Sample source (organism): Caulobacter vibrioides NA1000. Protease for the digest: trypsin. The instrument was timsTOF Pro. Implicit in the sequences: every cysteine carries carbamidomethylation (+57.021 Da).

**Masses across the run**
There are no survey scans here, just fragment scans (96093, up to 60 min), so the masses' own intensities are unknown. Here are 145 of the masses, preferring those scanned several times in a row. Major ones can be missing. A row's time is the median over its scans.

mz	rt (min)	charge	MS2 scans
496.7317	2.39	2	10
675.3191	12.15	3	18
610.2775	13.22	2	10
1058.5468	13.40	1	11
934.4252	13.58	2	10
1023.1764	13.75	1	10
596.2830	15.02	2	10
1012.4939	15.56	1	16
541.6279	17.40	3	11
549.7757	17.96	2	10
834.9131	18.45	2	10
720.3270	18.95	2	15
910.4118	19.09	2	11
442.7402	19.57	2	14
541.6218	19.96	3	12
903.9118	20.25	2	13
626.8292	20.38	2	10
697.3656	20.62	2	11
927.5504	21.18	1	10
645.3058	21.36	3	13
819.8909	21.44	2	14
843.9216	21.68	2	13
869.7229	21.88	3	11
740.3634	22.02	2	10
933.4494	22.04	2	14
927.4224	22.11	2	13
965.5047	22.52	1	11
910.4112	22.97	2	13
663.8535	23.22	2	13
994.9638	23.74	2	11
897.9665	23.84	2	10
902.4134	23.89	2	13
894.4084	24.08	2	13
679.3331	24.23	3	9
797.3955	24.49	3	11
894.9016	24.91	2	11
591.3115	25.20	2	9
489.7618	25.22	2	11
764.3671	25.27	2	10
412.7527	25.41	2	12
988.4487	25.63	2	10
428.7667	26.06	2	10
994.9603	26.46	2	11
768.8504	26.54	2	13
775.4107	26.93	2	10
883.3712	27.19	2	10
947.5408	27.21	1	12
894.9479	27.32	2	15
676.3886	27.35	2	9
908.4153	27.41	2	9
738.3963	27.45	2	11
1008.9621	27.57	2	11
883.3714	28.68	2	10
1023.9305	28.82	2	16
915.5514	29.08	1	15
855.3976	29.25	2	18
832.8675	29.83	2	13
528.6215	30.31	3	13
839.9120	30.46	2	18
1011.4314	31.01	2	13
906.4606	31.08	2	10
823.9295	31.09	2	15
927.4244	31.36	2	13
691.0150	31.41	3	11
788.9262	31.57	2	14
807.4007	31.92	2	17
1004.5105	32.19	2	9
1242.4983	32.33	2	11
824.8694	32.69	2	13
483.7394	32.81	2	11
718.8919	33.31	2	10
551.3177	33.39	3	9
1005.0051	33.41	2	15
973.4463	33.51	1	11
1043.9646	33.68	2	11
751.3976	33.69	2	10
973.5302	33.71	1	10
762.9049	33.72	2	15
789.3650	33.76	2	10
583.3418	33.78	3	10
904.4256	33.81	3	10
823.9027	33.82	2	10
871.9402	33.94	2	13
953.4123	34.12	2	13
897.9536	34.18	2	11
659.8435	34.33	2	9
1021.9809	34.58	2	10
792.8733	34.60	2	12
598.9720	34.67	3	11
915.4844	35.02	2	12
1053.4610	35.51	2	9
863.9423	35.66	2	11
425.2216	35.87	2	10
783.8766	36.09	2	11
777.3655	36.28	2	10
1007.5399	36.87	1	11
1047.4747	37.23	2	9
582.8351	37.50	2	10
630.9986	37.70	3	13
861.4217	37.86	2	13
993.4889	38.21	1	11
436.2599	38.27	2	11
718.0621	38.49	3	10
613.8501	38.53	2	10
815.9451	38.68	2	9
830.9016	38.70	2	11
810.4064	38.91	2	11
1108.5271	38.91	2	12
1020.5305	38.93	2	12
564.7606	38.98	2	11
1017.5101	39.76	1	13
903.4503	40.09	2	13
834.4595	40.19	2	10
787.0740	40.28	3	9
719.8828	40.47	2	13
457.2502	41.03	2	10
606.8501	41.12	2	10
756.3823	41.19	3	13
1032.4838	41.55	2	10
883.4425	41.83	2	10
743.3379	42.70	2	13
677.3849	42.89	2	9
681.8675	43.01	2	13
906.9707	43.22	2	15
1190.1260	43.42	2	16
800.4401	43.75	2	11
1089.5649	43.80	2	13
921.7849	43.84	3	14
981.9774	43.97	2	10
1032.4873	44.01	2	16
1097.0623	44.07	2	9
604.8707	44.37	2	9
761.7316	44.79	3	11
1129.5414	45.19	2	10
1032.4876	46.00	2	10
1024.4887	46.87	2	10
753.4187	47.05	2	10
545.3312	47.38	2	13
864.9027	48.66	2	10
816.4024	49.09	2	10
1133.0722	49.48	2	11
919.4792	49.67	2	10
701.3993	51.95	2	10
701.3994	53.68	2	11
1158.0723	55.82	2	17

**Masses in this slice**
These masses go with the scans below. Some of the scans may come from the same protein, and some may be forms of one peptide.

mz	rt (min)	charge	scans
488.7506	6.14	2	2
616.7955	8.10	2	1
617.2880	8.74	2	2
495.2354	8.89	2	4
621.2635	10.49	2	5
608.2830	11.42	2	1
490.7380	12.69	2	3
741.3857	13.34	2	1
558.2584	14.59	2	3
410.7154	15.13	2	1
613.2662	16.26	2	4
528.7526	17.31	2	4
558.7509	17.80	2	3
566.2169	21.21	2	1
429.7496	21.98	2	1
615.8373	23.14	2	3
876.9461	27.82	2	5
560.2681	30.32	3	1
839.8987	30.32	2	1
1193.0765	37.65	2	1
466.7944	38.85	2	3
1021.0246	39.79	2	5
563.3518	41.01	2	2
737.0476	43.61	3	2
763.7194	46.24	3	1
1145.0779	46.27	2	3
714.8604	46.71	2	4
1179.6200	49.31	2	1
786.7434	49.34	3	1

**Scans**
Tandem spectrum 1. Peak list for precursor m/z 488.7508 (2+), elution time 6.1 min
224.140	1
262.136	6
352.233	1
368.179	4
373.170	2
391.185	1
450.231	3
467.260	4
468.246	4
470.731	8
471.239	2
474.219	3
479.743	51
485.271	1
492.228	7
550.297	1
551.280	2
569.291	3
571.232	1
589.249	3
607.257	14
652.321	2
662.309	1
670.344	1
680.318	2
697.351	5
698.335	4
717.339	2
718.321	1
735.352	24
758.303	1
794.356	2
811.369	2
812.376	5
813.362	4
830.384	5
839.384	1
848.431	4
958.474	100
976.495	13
Best candidate: QLKDTEDK 0.99
Assignments: 262.14 (y2 +DK) | 391.19 (y3 +E) | 492.23 (y4 +T) | 607.26 (y5 +D) | 735.35 (y6 +K) | 368.18 (y6 2+) | 848.43 (y7 +L) | 485.27 (b4) | 830.38 (b7 +TED) | 373.17 (y3-H2O) | 474.22 (y4-H2O) | 589.25 (y5-H2O) | 717.34 (y6-H2O) | 718.32 (y6-NH3) | 224.14 (b2-H2O) | 352.23 (b3-H2O) | 467.26 (b4-H2O) | 468.25 (b4-NH3) | 569.29 (b5-NH3) | 697.35 (b6-H2O) | 698.34 (b6-NH3) | 812.38 (b7-H2O) | 813.36 (b7-NH3) | 479.74 (precursor-H2O 2+) | 976.50 (precursor)

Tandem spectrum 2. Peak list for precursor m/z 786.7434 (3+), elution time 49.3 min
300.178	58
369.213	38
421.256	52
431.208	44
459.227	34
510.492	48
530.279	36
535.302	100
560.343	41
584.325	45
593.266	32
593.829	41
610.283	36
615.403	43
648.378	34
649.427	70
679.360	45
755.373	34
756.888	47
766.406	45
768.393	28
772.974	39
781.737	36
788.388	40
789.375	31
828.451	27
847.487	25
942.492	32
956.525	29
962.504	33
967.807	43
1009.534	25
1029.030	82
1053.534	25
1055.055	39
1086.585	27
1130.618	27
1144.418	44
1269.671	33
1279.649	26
Best candidate: STIEVLNAQAELQNAQINFVR 0.90
Assignments: 421.26 (y3 +FVR) | 535.30 (y4 +N) | 648.38 (y5 +I) | 847.49 (y7 +AQ) | 1029.03 (y18 2+) | 431.21 (b4) | 530.28 (b5 +V) | 828.45 (b8 +LNA) | 1269.67 (b12) | 756.89 (y13-H2O 2+) | 1009.53 (b10-H2O)

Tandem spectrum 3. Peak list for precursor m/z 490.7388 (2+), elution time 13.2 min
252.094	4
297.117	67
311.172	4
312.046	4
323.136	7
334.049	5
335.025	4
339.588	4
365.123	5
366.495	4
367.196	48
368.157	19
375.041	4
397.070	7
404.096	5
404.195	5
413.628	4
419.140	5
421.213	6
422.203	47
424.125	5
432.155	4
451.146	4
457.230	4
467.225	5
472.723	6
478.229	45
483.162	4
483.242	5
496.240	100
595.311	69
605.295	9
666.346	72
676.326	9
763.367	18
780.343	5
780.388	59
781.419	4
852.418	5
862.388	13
Best candidate: EANAVEGYK 0.99
Assignments: 367.20 (y3 +GYK) | 496.24 (y4 +E) | 595.31 (y5 +V) | 666.35 (y6 +A) | 780.39 (y7 +N) | 478.23 (y4-H2O) | 763.37 (y7-NH3) | 297.12 (b3-H2O) | 368.16 (b4-H2O) | 467.23 (b5-H2O)

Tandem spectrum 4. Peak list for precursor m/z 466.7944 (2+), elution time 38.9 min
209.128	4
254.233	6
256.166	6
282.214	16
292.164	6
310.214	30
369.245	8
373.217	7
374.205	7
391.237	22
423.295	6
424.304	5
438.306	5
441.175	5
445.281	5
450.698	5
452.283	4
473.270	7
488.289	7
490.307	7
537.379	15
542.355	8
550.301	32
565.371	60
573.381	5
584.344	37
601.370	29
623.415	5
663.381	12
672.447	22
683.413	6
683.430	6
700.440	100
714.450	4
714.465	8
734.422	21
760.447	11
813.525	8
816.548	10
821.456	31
Best candidate: YKVPLVIT 0.99
Assignments: 542.36 (y5) | 292.16 (b2 +YK) | 391.24 (b3 +V) | 488.29 (b4 +P) | 601.37 (b5 +L) | 700.44 (b6 +V) | 813.53 (b7 +I) | 623.42 (y6-H2O) | 374.21 (b3-NH3) | 584.34 (b5-NH3) | 683.41 (b6-NH3) | 672.45 (a6) | 310.21 (int. VPL) | 423.30 (int. PLVI) | 438.31 (int. KVPL)

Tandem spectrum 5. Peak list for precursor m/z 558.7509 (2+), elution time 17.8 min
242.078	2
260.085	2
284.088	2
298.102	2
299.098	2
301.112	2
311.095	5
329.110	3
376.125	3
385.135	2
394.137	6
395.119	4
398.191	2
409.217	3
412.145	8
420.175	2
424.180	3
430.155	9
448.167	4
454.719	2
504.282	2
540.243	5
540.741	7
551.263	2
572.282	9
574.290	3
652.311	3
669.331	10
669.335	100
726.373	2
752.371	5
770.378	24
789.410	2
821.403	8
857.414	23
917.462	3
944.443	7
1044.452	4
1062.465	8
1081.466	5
Best candidate: N[+0.9840]GSSTPYYAR 0.98
Assignments: 409.22 (y3 +YAR) | 572.28 (y4 +Y) | 669.34 (y5 +P) | 770.38 (y6 +T) | 857.41 (y7 +S) | 944.44 (y8 +S) | 260.09 (b3 +N[+0.9840]GS) | 448.17 (b5 +ST) | 652.31 (y5-NH3) | 752.37 (y6-H2O) | 242.08 (b3-H2O) | 329.11 (b4-H2O) | 430.16 (b5-H2O)

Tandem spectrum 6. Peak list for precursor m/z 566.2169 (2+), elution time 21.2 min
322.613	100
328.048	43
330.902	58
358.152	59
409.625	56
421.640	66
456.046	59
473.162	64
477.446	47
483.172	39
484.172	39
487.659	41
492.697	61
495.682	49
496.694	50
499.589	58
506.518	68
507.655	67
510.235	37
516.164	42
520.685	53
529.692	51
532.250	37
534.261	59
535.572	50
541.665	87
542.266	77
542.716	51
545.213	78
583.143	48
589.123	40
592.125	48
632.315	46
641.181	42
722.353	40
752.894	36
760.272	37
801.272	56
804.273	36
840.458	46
Best candidate: not identified

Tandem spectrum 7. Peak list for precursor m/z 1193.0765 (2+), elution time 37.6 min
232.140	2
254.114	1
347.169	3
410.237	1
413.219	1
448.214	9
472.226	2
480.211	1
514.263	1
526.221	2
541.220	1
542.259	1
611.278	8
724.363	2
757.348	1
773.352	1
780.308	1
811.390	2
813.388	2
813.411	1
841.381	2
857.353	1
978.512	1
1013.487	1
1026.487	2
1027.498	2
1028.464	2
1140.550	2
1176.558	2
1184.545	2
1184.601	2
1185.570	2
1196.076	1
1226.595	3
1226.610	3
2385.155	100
Best candidate: NGVEAASQTSTLSLSQSLYTN[+0.9840]GR 0.90
Assignments: 232.14 (y2 +GR) | 347.17 (y3 +N[+0.9840]) | 448.21 (y4 +T) | 611.28 (y5 +Y) | 724.36 (y6 +L) | 811.39 (y7 +S) | 1026.49 (y9 +SQ) | 1226.60 (y11 +SL) | 542.26 (b6) | 757.35 (b8 +SQ) | 254.11 (b3-NH3) | 1028.46 (b11-H2O) | 514.26 (a6) | 2385.16 (precursor)

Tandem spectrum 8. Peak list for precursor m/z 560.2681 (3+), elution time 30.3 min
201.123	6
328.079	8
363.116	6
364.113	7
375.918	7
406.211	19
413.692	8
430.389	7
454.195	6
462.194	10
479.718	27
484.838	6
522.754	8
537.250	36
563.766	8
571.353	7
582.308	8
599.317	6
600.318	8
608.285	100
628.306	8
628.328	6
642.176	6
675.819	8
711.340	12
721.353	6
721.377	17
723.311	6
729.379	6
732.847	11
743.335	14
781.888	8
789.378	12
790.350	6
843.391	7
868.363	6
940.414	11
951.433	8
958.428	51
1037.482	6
Best candidate: TNNRLEDDIAMCVK 0.99
Assignments: 406.21 (y3 +CVK) | 537.25 (y4 +M) | 608.29 (y5 +A) | 721.38 (y6 +I) | 951.43 (y8 +DD) | 789.38 (y13 2+) | 599.32 (b5) | 843.39 (b7 +ED) | 958.43 (b8 +D) | 479.72 (b8 2+) | 582.31 (b5-NH3) | 711.34 (b6-NH3) | 413.69 (b7-NH3 2+) | 940.41 (b8-H2O) | 363.12 (int. AMC)

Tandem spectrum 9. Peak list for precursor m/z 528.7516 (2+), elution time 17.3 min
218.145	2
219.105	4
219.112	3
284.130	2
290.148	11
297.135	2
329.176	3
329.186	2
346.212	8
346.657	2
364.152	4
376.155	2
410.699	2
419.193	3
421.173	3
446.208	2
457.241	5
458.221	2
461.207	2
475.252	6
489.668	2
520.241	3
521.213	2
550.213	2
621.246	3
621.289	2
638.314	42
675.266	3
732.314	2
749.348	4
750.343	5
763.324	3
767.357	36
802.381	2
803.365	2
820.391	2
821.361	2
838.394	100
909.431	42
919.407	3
Best candidate: FAAEYEQAK 0.99
Assignments: 346.21 (y3 +QAK) | 475.25 (y4 +E) | 638.31 (y5 +Y) | 767.36 (y6 +E) | 838.39 (y7 +A) | 909.43 (y8 +A) | 219.11 (b2 +FA) | 290.15 (b3 +A) | 419.19 (b4 +E) | 329.19 (y3-NH3) | 457.24 (y4-H2O) | 458.22 (y4-NH3) | 621.29 (y5-NH3) | 749.35 (y6-H2O) | 820.39 (y7-H2O) | 410.70 (y7-H2O 2+) | 520.24 (precursor-NH3 2+) | 364.15 (int. AEY) | 421.17 (int. YEQ) | 550.21 (int. EYEQ)

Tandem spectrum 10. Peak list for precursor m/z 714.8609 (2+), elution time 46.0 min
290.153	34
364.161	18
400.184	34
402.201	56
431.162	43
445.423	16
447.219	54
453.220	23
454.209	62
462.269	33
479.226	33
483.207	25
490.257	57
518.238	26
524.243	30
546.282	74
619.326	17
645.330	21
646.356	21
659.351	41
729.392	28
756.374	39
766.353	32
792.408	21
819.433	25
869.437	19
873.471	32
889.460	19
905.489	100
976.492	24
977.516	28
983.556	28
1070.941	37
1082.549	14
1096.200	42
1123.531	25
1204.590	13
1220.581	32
Best candidate: FSFAALM[+15.9949]VVGDQK 0.90
Assignments: 447.22 (y4) | 546.28 (y5 +V) | 905.49 (y8 +LM[+15.9949]V) | 453.22 (b4) | 524.24 (b5 +A) | 983.56 (y10-CH4SO) | 364.16 (b3-H2O) | 619.33 (b6-H2O) | 766.35 (b7-H2O) | 819.43 (b8-CH4SO) | 400.18 (int. VGDQ)

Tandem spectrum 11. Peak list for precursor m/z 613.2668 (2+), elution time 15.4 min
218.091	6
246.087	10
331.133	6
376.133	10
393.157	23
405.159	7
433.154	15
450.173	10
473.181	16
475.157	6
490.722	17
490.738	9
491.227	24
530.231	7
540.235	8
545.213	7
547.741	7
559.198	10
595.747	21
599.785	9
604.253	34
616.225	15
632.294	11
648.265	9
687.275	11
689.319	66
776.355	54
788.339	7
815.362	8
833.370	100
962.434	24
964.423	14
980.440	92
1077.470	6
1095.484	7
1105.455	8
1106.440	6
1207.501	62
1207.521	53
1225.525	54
Best candidate: MNFGSGGNQDAK 0.99
Assignments: 632.29 (y6) | 689.32 (y7 +G) | 776.36 (y8 +S) | 833.37 (y9 +G) | 980.44 (y10 +F) | 490.72 (y10 2+) | 547.74 (y11 2+ +N) | 246.09 (b2 +MN) | 393.16 (b3 +F) | 450.17 (b4 +G) | 815.36 (y9-H2O) | 962.43 (y10-H2O) | 1077.47 (y11-NH3) | 376.13 (b3-NH3) | 433.15 (b4-NH3) | 218.09 (a2) | 604.25 (precursor-H2O 2+) | 1225.53 (precursor)

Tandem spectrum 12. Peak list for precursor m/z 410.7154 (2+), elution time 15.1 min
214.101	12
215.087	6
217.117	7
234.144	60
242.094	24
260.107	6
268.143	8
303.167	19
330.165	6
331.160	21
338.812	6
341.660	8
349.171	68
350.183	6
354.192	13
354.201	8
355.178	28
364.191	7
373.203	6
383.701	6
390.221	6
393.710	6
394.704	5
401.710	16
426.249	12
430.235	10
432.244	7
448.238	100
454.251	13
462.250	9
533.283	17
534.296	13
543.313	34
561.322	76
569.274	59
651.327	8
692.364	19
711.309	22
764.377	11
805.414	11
Best candidate: QMIVDSK 0.99
Assignments: 234.14 (y2 +SK) | 349.17 (y3 +D) | 448.24 (y4 +V) | 561.32 (y5 +I) | 692.36 (y6 +M) | 260.11 (b2 +QM) | 217.12 (y2-NH3) | 331.16 (y3-H2O) | 543.31 (y5-H2O) | 242.09 (b2-H2O) | 355.18 (b3-H2O) | 454.25 (b4-H2O) | 569.27 (b5-H2O) | 401.71 (precursor-H2O 2+)

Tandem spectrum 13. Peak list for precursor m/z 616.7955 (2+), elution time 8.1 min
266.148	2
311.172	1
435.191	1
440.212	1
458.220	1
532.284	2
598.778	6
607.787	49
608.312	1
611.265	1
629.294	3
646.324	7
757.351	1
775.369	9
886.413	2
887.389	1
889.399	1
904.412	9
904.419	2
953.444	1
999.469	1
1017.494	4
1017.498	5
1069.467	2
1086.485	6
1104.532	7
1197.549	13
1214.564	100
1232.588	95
Best candidate: QSIEENNRDK 0.99
Assignments: 532.28 (y4) | 646.32 (y5 +N) | 775.37 (y6 +E) | 904.41 (y7 +E) | 1017.49 (y8 +I) | 1104.53 (y9 +S) | 458.22 (b4) | 1086.49 (b9) | 629.29 (y5-NH3) | 757.35 (y6-H2O) | 886.41 (y7-H2O) | 887.39 (y7-NH3) | 311.17 (b3-H2O) | 440.21 (b4-H2O) | 953.44 (b8-H2O) | 1069.47 (b9-NH3) | 607.79 (precursor-H2O 2+) | 1232.59 (precursor)

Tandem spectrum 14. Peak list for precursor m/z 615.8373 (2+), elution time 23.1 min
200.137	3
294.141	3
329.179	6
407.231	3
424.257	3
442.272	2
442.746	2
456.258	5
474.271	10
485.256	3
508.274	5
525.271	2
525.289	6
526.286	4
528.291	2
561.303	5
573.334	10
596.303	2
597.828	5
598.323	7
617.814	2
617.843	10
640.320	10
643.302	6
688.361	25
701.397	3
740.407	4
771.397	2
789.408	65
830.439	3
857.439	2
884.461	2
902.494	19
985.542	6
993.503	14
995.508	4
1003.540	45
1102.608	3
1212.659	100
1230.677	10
Best candidate: QVTLTDVQQAK 0.99
Assignments: 474.27 (y4) | 573.33 (y5 +V) | 688.36 (y6 +D) | 789.41 (y7 +T) | 902.49 (y8 +L) | 1003.54 (y9 +T) | 1102.61 (y10 +V) | 329.18 (b3 +QVT) | 456.26 (y4-H2O) | 771.40 (y7-H2O) | 442.75 (y8-H2O 2+) | 424.26 (b4-H2O) | 526.29 (b5-NH3) | 995.51 (b9-H2O) | 200.14 (a2)

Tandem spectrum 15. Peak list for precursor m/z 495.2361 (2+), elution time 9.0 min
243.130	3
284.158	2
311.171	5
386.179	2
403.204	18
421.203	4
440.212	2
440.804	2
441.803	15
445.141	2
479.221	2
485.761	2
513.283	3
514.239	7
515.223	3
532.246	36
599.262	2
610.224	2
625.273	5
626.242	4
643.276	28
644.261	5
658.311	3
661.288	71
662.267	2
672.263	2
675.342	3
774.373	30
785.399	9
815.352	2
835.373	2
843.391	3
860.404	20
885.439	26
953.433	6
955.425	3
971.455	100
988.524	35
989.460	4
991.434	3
Compared with scan 13, this peptide measures about 243.12 Da lighter. Shifted by that mass: that scan's y5 to 403.20 (y3 here), y6 to 532.25 (y4 here), y7 to 661.29 (y5 here), y8 to 774.37 (y6 here).
Best candidate: QSIEENNR 0.99
Assignments: 403.20 (y3 +NNR) | 532.25 (y4 +E) | 661.29 (y5 +E) | 774.37 (y6 +I) | 815.35 (b7) | 386.18 (y3-NH3) | 514.24 (y4-H2O) | 515.22 (y4-NH3) | 643.28 (y5-H2O) | 644.26 (y5-NH3) | 843.39 (y7-H2O) | 311.17 (b3-H2O) | 440.21 (b4-H2O) | 989.46 (precursor)

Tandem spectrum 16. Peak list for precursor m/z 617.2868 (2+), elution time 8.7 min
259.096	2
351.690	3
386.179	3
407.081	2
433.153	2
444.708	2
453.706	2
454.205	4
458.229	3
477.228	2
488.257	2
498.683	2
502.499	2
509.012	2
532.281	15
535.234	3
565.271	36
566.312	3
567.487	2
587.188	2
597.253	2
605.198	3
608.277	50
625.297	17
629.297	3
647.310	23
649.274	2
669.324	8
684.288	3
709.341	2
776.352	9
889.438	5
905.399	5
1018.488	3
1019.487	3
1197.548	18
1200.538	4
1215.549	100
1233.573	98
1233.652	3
Compared with scan 13, this peptide measures about 0.98 Da heavier. Recurring here: scan 13's b4 and y4. Moved by the same mass: scan 13's y5 to 647.31, y6 to 776.35, y7 to 905.40, y8 to 1018.49.
Best candidate: QSIEEN[+0.9840]NRDK 0.95
Assignments: 532.28 (y4) | 647.31 (y5 +N[+0.9840]) | 776.35 (y6 +E) | 905.40 (y7 +E) | 1018.49 (y8 +I) | 458.23 (b4) | 629.30 (y5-H2O) | 684.29 (b6-H2O) | 535.23 (b9-H2O 2+) | 608.28 (precursor-H2O 2+) | 1233.57 (precursor) | 386.18 (int. N[+0.9840]NR) | 1019.49 (y8 iso1)

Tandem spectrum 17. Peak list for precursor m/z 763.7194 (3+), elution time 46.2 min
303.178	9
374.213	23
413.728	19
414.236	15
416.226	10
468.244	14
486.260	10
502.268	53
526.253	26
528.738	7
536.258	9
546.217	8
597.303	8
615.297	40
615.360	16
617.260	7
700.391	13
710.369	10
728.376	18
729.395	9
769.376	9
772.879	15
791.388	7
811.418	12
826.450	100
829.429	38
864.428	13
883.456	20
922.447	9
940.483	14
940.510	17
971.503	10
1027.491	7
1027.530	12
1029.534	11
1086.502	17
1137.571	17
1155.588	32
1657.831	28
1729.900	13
Best candidate: ETLAEAITAAYQSNPNIQAQR 0.99
Assignments: 303.18 (y2 +QR) | 374.21 (y3 +A) | 502.27 (y4 +Q) | 615.36 (y5 +I) | 729.40 (y6 +N) | 826.45 (y7 +P) | 413.73 (y7 2+) | 940.48 (y8 +N) | 1027.53 (y9 +S) | 1155.59 (y10 +Q) | 615.30 (b6) | 728.38 (b7 +I) | 829.43 (b8 +T) | 971.50 (b10 +AA) | 1137.57 (y10-H2O) | 772.88 (y14-NH3 2+) | 1657.83 (y15-NH3) | 864.43 (y16-H2O 2+) | 526.25 (b5-H2O) | 710.37 (b7-H2O) | 811.42 (b8-H2O)

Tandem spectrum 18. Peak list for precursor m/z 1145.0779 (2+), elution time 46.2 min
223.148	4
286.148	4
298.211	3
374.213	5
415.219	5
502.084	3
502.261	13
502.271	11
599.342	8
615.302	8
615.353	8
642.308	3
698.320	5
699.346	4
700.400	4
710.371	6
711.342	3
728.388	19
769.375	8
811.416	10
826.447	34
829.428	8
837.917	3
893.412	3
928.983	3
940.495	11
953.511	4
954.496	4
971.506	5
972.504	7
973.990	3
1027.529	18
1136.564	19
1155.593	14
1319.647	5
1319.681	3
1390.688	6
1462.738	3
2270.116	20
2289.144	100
The same neutral mass as scan 17, at another charge and at about the same time. Shared peaks include scan 17's b10, y3, y4, y5, y7, y8, y9 and y10.
Best candidate: ETLAEAITAAYQSNPNIQAQR 0.99
Assignments: 374.21 (y3 +AQR) | 502.27 (y4 +Q) | 615.35 (y5 +I) | 826.45 (y7 +PN) | 940.50 (y8 +N) | 1027.53 (y9 +S) | 1155.59 (y10 +Q) | 837.92 (y15 2+) | 415.22 (b4) | 615.30 (b6 +EA) | 728.39 (b7 +I) | 829.43 (b8 +T) | 971.51 (b10 +AA) | 286.15 (y2-NH3) | 928.98 (y17-H2O 2+) | 710.37 (b7-H2O) | 811.42 (b8-H2O) | 953.51 (b10-H2O) | 1136.56 (precursor-NH3 2+) | 2289.14 (precursor)

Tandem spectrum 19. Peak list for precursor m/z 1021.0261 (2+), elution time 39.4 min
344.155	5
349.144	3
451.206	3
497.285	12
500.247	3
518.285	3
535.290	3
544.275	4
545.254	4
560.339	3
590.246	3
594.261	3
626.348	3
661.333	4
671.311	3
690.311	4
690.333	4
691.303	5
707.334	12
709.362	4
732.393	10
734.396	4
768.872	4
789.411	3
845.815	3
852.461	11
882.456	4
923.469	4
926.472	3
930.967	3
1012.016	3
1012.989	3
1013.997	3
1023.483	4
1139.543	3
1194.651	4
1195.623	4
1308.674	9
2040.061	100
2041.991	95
Best candidate: unknown

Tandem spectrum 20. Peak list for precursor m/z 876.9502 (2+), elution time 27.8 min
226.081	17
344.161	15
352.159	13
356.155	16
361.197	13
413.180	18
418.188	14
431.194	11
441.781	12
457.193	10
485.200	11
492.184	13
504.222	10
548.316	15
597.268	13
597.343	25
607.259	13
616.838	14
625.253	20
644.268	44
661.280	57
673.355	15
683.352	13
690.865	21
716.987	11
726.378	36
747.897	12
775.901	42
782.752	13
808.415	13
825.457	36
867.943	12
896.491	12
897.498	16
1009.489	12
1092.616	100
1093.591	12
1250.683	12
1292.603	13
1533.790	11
Best candidate: TTGGADGTPVAVEATLHR 0.90
Assignments: 597.34 (y5) | 726.38 (y6 +E) | 825.46 (y7 +V) | 896.49 (y8 +A) | 1092.62 (y10 +PV) | 1250.68 (y12 +GT) | 683.35 (y13 2+ +D) | 775.90 (y16 2+ +GGA) | 661.28 (b8) | 616.84 (y12-H2O 2+) | 1533.79 (y16-NH3) | 485.20 (b6-H2O) | 1009.49 (b12-H2O) | 867.94 (precursor-H2O 2+)

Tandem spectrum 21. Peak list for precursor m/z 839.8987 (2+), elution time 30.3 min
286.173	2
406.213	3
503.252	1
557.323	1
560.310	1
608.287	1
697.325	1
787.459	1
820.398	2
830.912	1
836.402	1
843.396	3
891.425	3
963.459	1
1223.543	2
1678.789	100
Same neutral mass as scan 8, in a different charge state and at about the same time. Recurring here: scan 8's b7, y3 and y5.
Best candidate: TNNRLEDDIAMCVK 0.60
Assignments: 406.21 (y3 +CVK) | 608.29 (y5 +AM) | 836.40 (y7 +DI) | 843.40 (b7) | 1678.79 (precursor)

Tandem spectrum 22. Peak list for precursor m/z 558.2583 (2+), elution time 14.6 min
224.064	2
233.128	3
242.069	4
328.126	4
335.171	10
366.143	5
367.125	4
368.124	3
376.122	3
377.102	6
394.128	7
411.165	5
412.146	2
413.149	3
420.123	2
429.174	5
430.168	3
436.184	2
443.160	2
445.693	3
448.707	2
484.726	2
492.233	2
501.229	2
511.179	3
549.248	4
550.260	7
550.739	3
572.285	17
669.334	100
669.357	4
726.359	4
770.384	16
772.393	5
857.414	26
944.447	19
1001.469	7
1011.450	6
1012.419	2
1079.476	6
Against scan 5, this peptide measures about 0.99 Da lighter. Recurring here: scan 5's y4, y5, y6, y7 and y8.
Best candidate: NGSSTPYYAR 0.99
Assignments: 572.29 (y4) | 669.33 (y5 +P) | 335.17 (y5 2+) | 770.38 (y6 +T) | 857.41 (y7 +S) | 944.45 (y8 +S) | 1001.47 (y9 +G) | 492.23 (y9-H2O 2+) | 328.13 (b4-H2O) | 429.17 (b5-H2O) | 549.25 (precursor-H2O 2+)

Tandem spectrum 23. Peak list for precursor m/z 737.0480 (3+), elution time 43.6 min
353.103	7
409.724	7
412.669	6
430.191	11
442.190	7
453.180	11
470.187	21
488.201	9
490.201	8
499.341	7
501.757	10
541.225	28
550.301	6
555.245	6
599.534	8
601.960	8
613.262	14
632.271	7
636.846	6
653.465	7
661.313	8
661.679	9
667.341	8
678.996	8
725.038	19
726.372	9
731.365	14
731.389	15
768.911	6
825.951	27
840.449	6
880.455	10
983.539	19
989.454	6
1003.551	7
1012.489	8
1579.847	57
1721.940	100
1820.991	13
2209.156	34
Best candidate: EDGSVAAPTAGLHFTPQLLER 0.90
Assignments: 1003.55 (y8) | 1579.85 (y14) | 825.95 (y15 2+ +A) | 1721.94 (y16 +A) | 1820.99 (y17 +V) | 488.20 (b5) | 470.19 (b5-H2O) | 541.23 (b6-H2O) | 731.37 (precursor-NH3 3+)

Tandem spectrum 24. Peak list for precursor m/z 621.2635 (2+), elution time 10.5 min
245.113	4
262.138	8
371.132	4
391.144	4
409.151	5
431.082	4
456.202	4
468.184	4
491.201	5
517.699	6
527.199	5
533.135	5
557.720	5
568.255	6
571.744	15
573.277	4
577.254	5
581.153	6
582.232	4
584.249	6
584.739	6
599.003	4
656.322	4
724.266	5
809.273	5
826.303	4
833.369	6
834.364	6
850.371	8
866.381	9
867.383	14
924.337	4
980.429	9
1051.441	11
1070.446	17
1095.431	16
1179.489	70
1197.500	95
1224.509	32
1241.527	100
Against scan 11, this peptide measures about 15.99 Da heavier. Recurring here: scan 11's y9 and y10. Moved by the same mass: scan 11's b3 to 409.15.
Best candidate: M[+15.9949]NFGSGGNQDAK 0.90
Assignments: 833.37 (y9) | 980.43 (y10 +F) | 409.15 (b3 +M[+15.9949]NF) | 1095.43 (b11) | 391.14 (b3-H2O) | 1241.53 (precursor) | 834.36 (y9 iso1)

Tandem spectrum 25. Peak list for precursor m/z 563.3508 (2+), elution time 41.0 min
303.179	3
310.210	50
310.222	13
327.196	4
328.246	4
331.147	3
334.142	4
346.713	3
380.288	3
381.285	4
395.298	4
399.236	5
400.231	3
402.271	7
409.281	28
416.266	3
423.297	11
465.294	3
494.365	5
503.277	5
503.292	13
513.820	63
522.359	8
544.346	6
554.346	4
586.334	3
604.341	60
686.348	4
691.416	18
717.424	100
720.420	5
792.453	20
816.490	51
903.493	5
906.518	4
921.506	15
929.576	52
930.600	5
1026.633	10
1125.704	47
Best candidate: VPLVITSLGAR 0.99
Assignments: 303.18 (y3 +GAR) | 416.27 (y4 +L) | 503.29 (y5 +S) | 604.34 (y6 +T) | 717.42 (y7 +I) | 816.49 (y8 +V) | 929.58 (y9 +L) | 465.29 (y9 2+) | 1026.63 (y10 +P) | 513.82 (y10 2+) | 310.21 (b3 +VPL) | 409.28 (b4 +V) | 522.36 (b5 +I) | 399.24 (y4-NH3) | 586.33 (y6-H2O) | 400.23 (y8-NH3 2+) | 381.29 (a4) | 554.35 (precursor-H2O 2+) | 1125.70 (precursor) | 423.30 (int. PLVI)
Probable second peptide in the scan: GFETFAALAAK [z=2] - 334.14 (b3) | 402.27 (y4) | 544.35 (y6) | 691.42 (y7) | 921.51 (y9)

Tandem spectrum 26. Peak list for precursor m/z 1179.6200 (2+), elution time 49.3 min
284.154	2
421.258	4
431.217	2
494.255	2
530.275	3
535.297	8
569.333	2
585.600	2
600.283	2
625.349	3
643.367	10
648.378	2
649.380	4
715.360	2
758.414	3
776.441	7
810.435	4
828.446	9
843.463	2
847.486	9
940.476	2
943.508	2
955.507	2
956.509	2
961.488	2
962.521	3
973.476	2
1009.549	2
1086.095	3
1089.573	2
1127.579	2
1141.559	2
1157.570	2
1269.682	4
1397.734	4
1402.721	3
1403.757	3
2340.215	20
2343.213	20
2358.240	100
The same neutral mass as scan 2, at another charge and at about the same time. Shared peaks include scan 2's b4, b5, b8, b12, y3, y4, y5 and y7.
Best candidate: STIEVLNAQAELQNAQINFVR 0.99
Assignments: 421.26 (y3 +FVR) | 535.30 (y4 +N) | 648.38 (y5 +I) | 776.44 (y6 +Q) | 847.49 (y7 +A) | 1089.57 (y9 +QN) | 1402.72 (y12 +AEL) | 431.22 (b4) | 530.28 (b5 +V) | 643.37 (b6 +L) | 828.45 (b8 +NA) | 956.51 (b9 +Q) | 1269.68 (b12 +AEL) | 1397.73 (b13 +Q) | 955.51 (y17-H2O 2+) | 1127.58 (y20-NH3 2+) | 625.35 (b6-H2O) | 810.44 (b8-H2O) | 1009.55 (b10-H2O) | 2358.24 (precursor)

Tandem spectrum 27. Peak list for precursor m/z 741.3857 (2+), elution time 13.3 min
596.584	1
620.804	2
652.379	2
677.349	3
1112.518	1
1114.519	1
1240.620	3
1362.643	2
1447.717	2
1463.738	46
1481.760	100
Relative to scan 1, the neutral mass is about 505.27 Da heavier. Shifted by that mass, divided by the ion's charge: scan 1's y5 to 1112.52 (y9 here), y6 to 1240.62 (y10 here), y6 2+ to 620.80 (y10 2+ here).
Best candidate: QLKDTEDKYSVR 0.90
Assignments: 652.38 (y5) | 1112.52 (y9) | 1240.62 (y10 +K) | 620.80 (y10 2+) | 677.35 (y11 2+ +L) | 1481.76 (precursor)

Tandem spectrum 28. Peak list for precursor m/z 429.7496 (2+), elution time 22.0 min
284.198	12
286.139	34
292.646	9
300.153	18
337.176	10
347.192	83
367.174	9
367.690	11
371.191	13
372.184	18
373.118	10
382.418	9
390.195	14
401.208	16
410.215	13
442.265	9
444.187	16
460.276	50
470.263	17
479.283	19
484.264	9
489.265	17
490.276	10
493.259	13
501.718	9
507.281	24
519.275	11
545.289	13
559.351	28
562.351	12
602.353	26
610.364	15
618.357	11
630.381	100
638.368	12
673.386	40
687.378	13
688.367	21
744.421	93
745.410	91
Best candidate: LDAVIAEK 0.99
Assignments: 347.19 (y3 +AEK) | 460.28 (y4 +I) | 630.38 (y6 +AV) | 745.41 (y7 +D) | 300.15 (b3 +LDA) | 442.27 (y4-H2O) | 284.20 (int. AVI) | 286.14 (int. DAV)
Probable second peptide in the scan: LAALVEGGK [z=2] - 390.20 (y4) | 489.27 (y5) | 602.35 (y6) | 673.39 (y7) | 744.42 (y8)

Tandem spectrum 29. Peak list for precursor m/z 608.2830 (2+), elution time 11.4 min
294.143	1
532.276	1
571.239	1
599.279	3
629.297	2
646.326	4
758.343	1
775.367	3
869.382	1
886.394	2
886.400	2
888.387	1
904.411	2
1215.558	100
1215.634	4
Against scan 13, the neutral mass is about 17.02 Da lighter. Shared peaks include that scan's y4, y5, y6 and y7.
Best candidate: [-17.0265]-QSIEENNRDK 0.90
Assignments: 532.28 (y4) | 646.33 (y5 +N) | 775.37 (y6 +E) | 904.41 (y7 +E) | 629.30 (y5-NH3) | 758.34 (y6-NH3) | 886.40 (y7-H2O) | 294.14 (b3-H2O) | 599.28 (precursor-H2O 2+) | 1215.56 (precursor)

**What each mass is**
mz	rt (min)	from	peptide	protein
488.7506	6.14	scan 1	QLKDTEDK	rsaFa
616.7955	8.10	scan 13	QSIEENNRDK	rsaFa
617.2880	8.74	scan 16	QSIEEN[+0.9840]NRDK	rsaFa
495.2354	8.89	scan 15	QSIEENNR	rsaFa
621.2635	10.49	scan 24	M[+15.9949]NFGSGGNQDAK	Nitropropane dioxygenase/trans-enoyl-CoA reductase family protein (A0A0H3CC55)
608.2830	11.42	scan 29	[-17.0265]-QSIEENNRDK	rsaFa
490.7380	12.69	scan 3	EANAVEGYK	Nitropropane dioxygenase/trans-enoyl-CoA reductase family protein (A0A0H3CC55)
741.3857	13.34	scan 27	QLKDTEDKYSVR	rsaFa
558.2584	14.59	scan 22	NGSSTPYYAR	rsaFa
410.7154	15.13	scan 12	QMIVDSK	Nitropropane dioxygenase/trans-enoyl-CoA reductase family protein (A0A0H3CC55)
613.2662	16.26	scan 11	MNFGSGGNQDAK	Nitropropane dioxygenase/trans-enoyl-CoA reductase family protein (A0A0H3CC55)
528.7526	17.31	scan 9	FAAEYEQAK	Nitropropane dioxygenase/trans-enoyl-CoA reductase family protein (A0A0H3CC55)
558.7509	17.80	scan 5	N[+0.9840]GSSTPYYAR	rsaFa
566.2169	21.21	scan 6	not assigned	-
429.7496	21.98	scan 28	LDAVIAEK	queA
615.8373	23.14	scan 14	QVTLTDVQQAK	rsaFa
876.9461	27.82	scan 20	TTGGADGTPVAVEATLHR	queA
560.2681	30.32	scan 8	TNNRLEDDIAMCVK	Nitropropane dioxygenase/trans-enoyl-CoA reductase family protein (A0A0H3CC55)
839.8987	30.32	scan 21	TNNRLEDDIAMCVK (uncertain)	Nitropropane dioxygenase/trans-enoyl-CoA reductase family protein (A0A0H3CC55), if the peptide is right
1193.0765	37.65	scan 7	NGVEAASQTSTLSLSQSLYTN[+0.9840]GR	rsaFa
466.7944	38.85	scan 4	YKVPLVIT	Nitropropane dioxygenase/trans-enoyl-CoA reductase family protein (A0A0H3CC55)
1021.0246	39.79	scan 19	not assigned	-
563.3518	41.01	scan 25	VPLVITSLGAR	Nitropropane dioxygenase/trans-enoyl-CoA reductase family protein (A0A0H3CC55)
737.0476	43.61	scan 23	EDGSVAAPTAGLHFTPQLLER	queA
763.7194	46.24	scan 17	ETLAEAITAAYQSNPNIQAQR	rsaFa
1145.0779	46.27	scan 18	ETLAEAITAAYQSNPNIQAQR	rsaFa
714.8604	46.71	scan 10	FSFAALM[+15.9949]VVGDQK	rpsE
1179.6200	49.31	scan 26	STIEVLNAQAELQNAQINFVR	rsaFa
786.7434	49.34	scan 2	STIEVLNAQAELQNAQINFVR	rsaFa

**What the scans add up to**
- Scans 1, 2, 5, 7, 13, 14, 15, 16, 17, 18, 22, 26, 27 and 29: 9 peptides of Type I secretion outer membrane protein RsaFa (rsaFa, A0A0H3C731). These scans cover residues 33-53, 92-114, 171-193, 288-297, 327-336 and 391-411 of its 527 residues.
- Scans 3, 4, 8, 9, 11, 12, 24 and 25: 7 peptides of Nitropropane dioxygenase/trans-enoyl-CoA reductase family protein (CCNA_02457, A0A0H3CC55). These scans cover residues 87-113, 213-228, 268-279 and 307-315 of its 335 residues. Scan 21 may belong here too.
- Scans 20, 23 and 28: 3 peptides of S-adenosylmethionine:tRNA ribosyltransferase-isomerase (queA, B8GVF3). These scans cover residues 75-92, 130-137 and 191-211 of its 366 residues.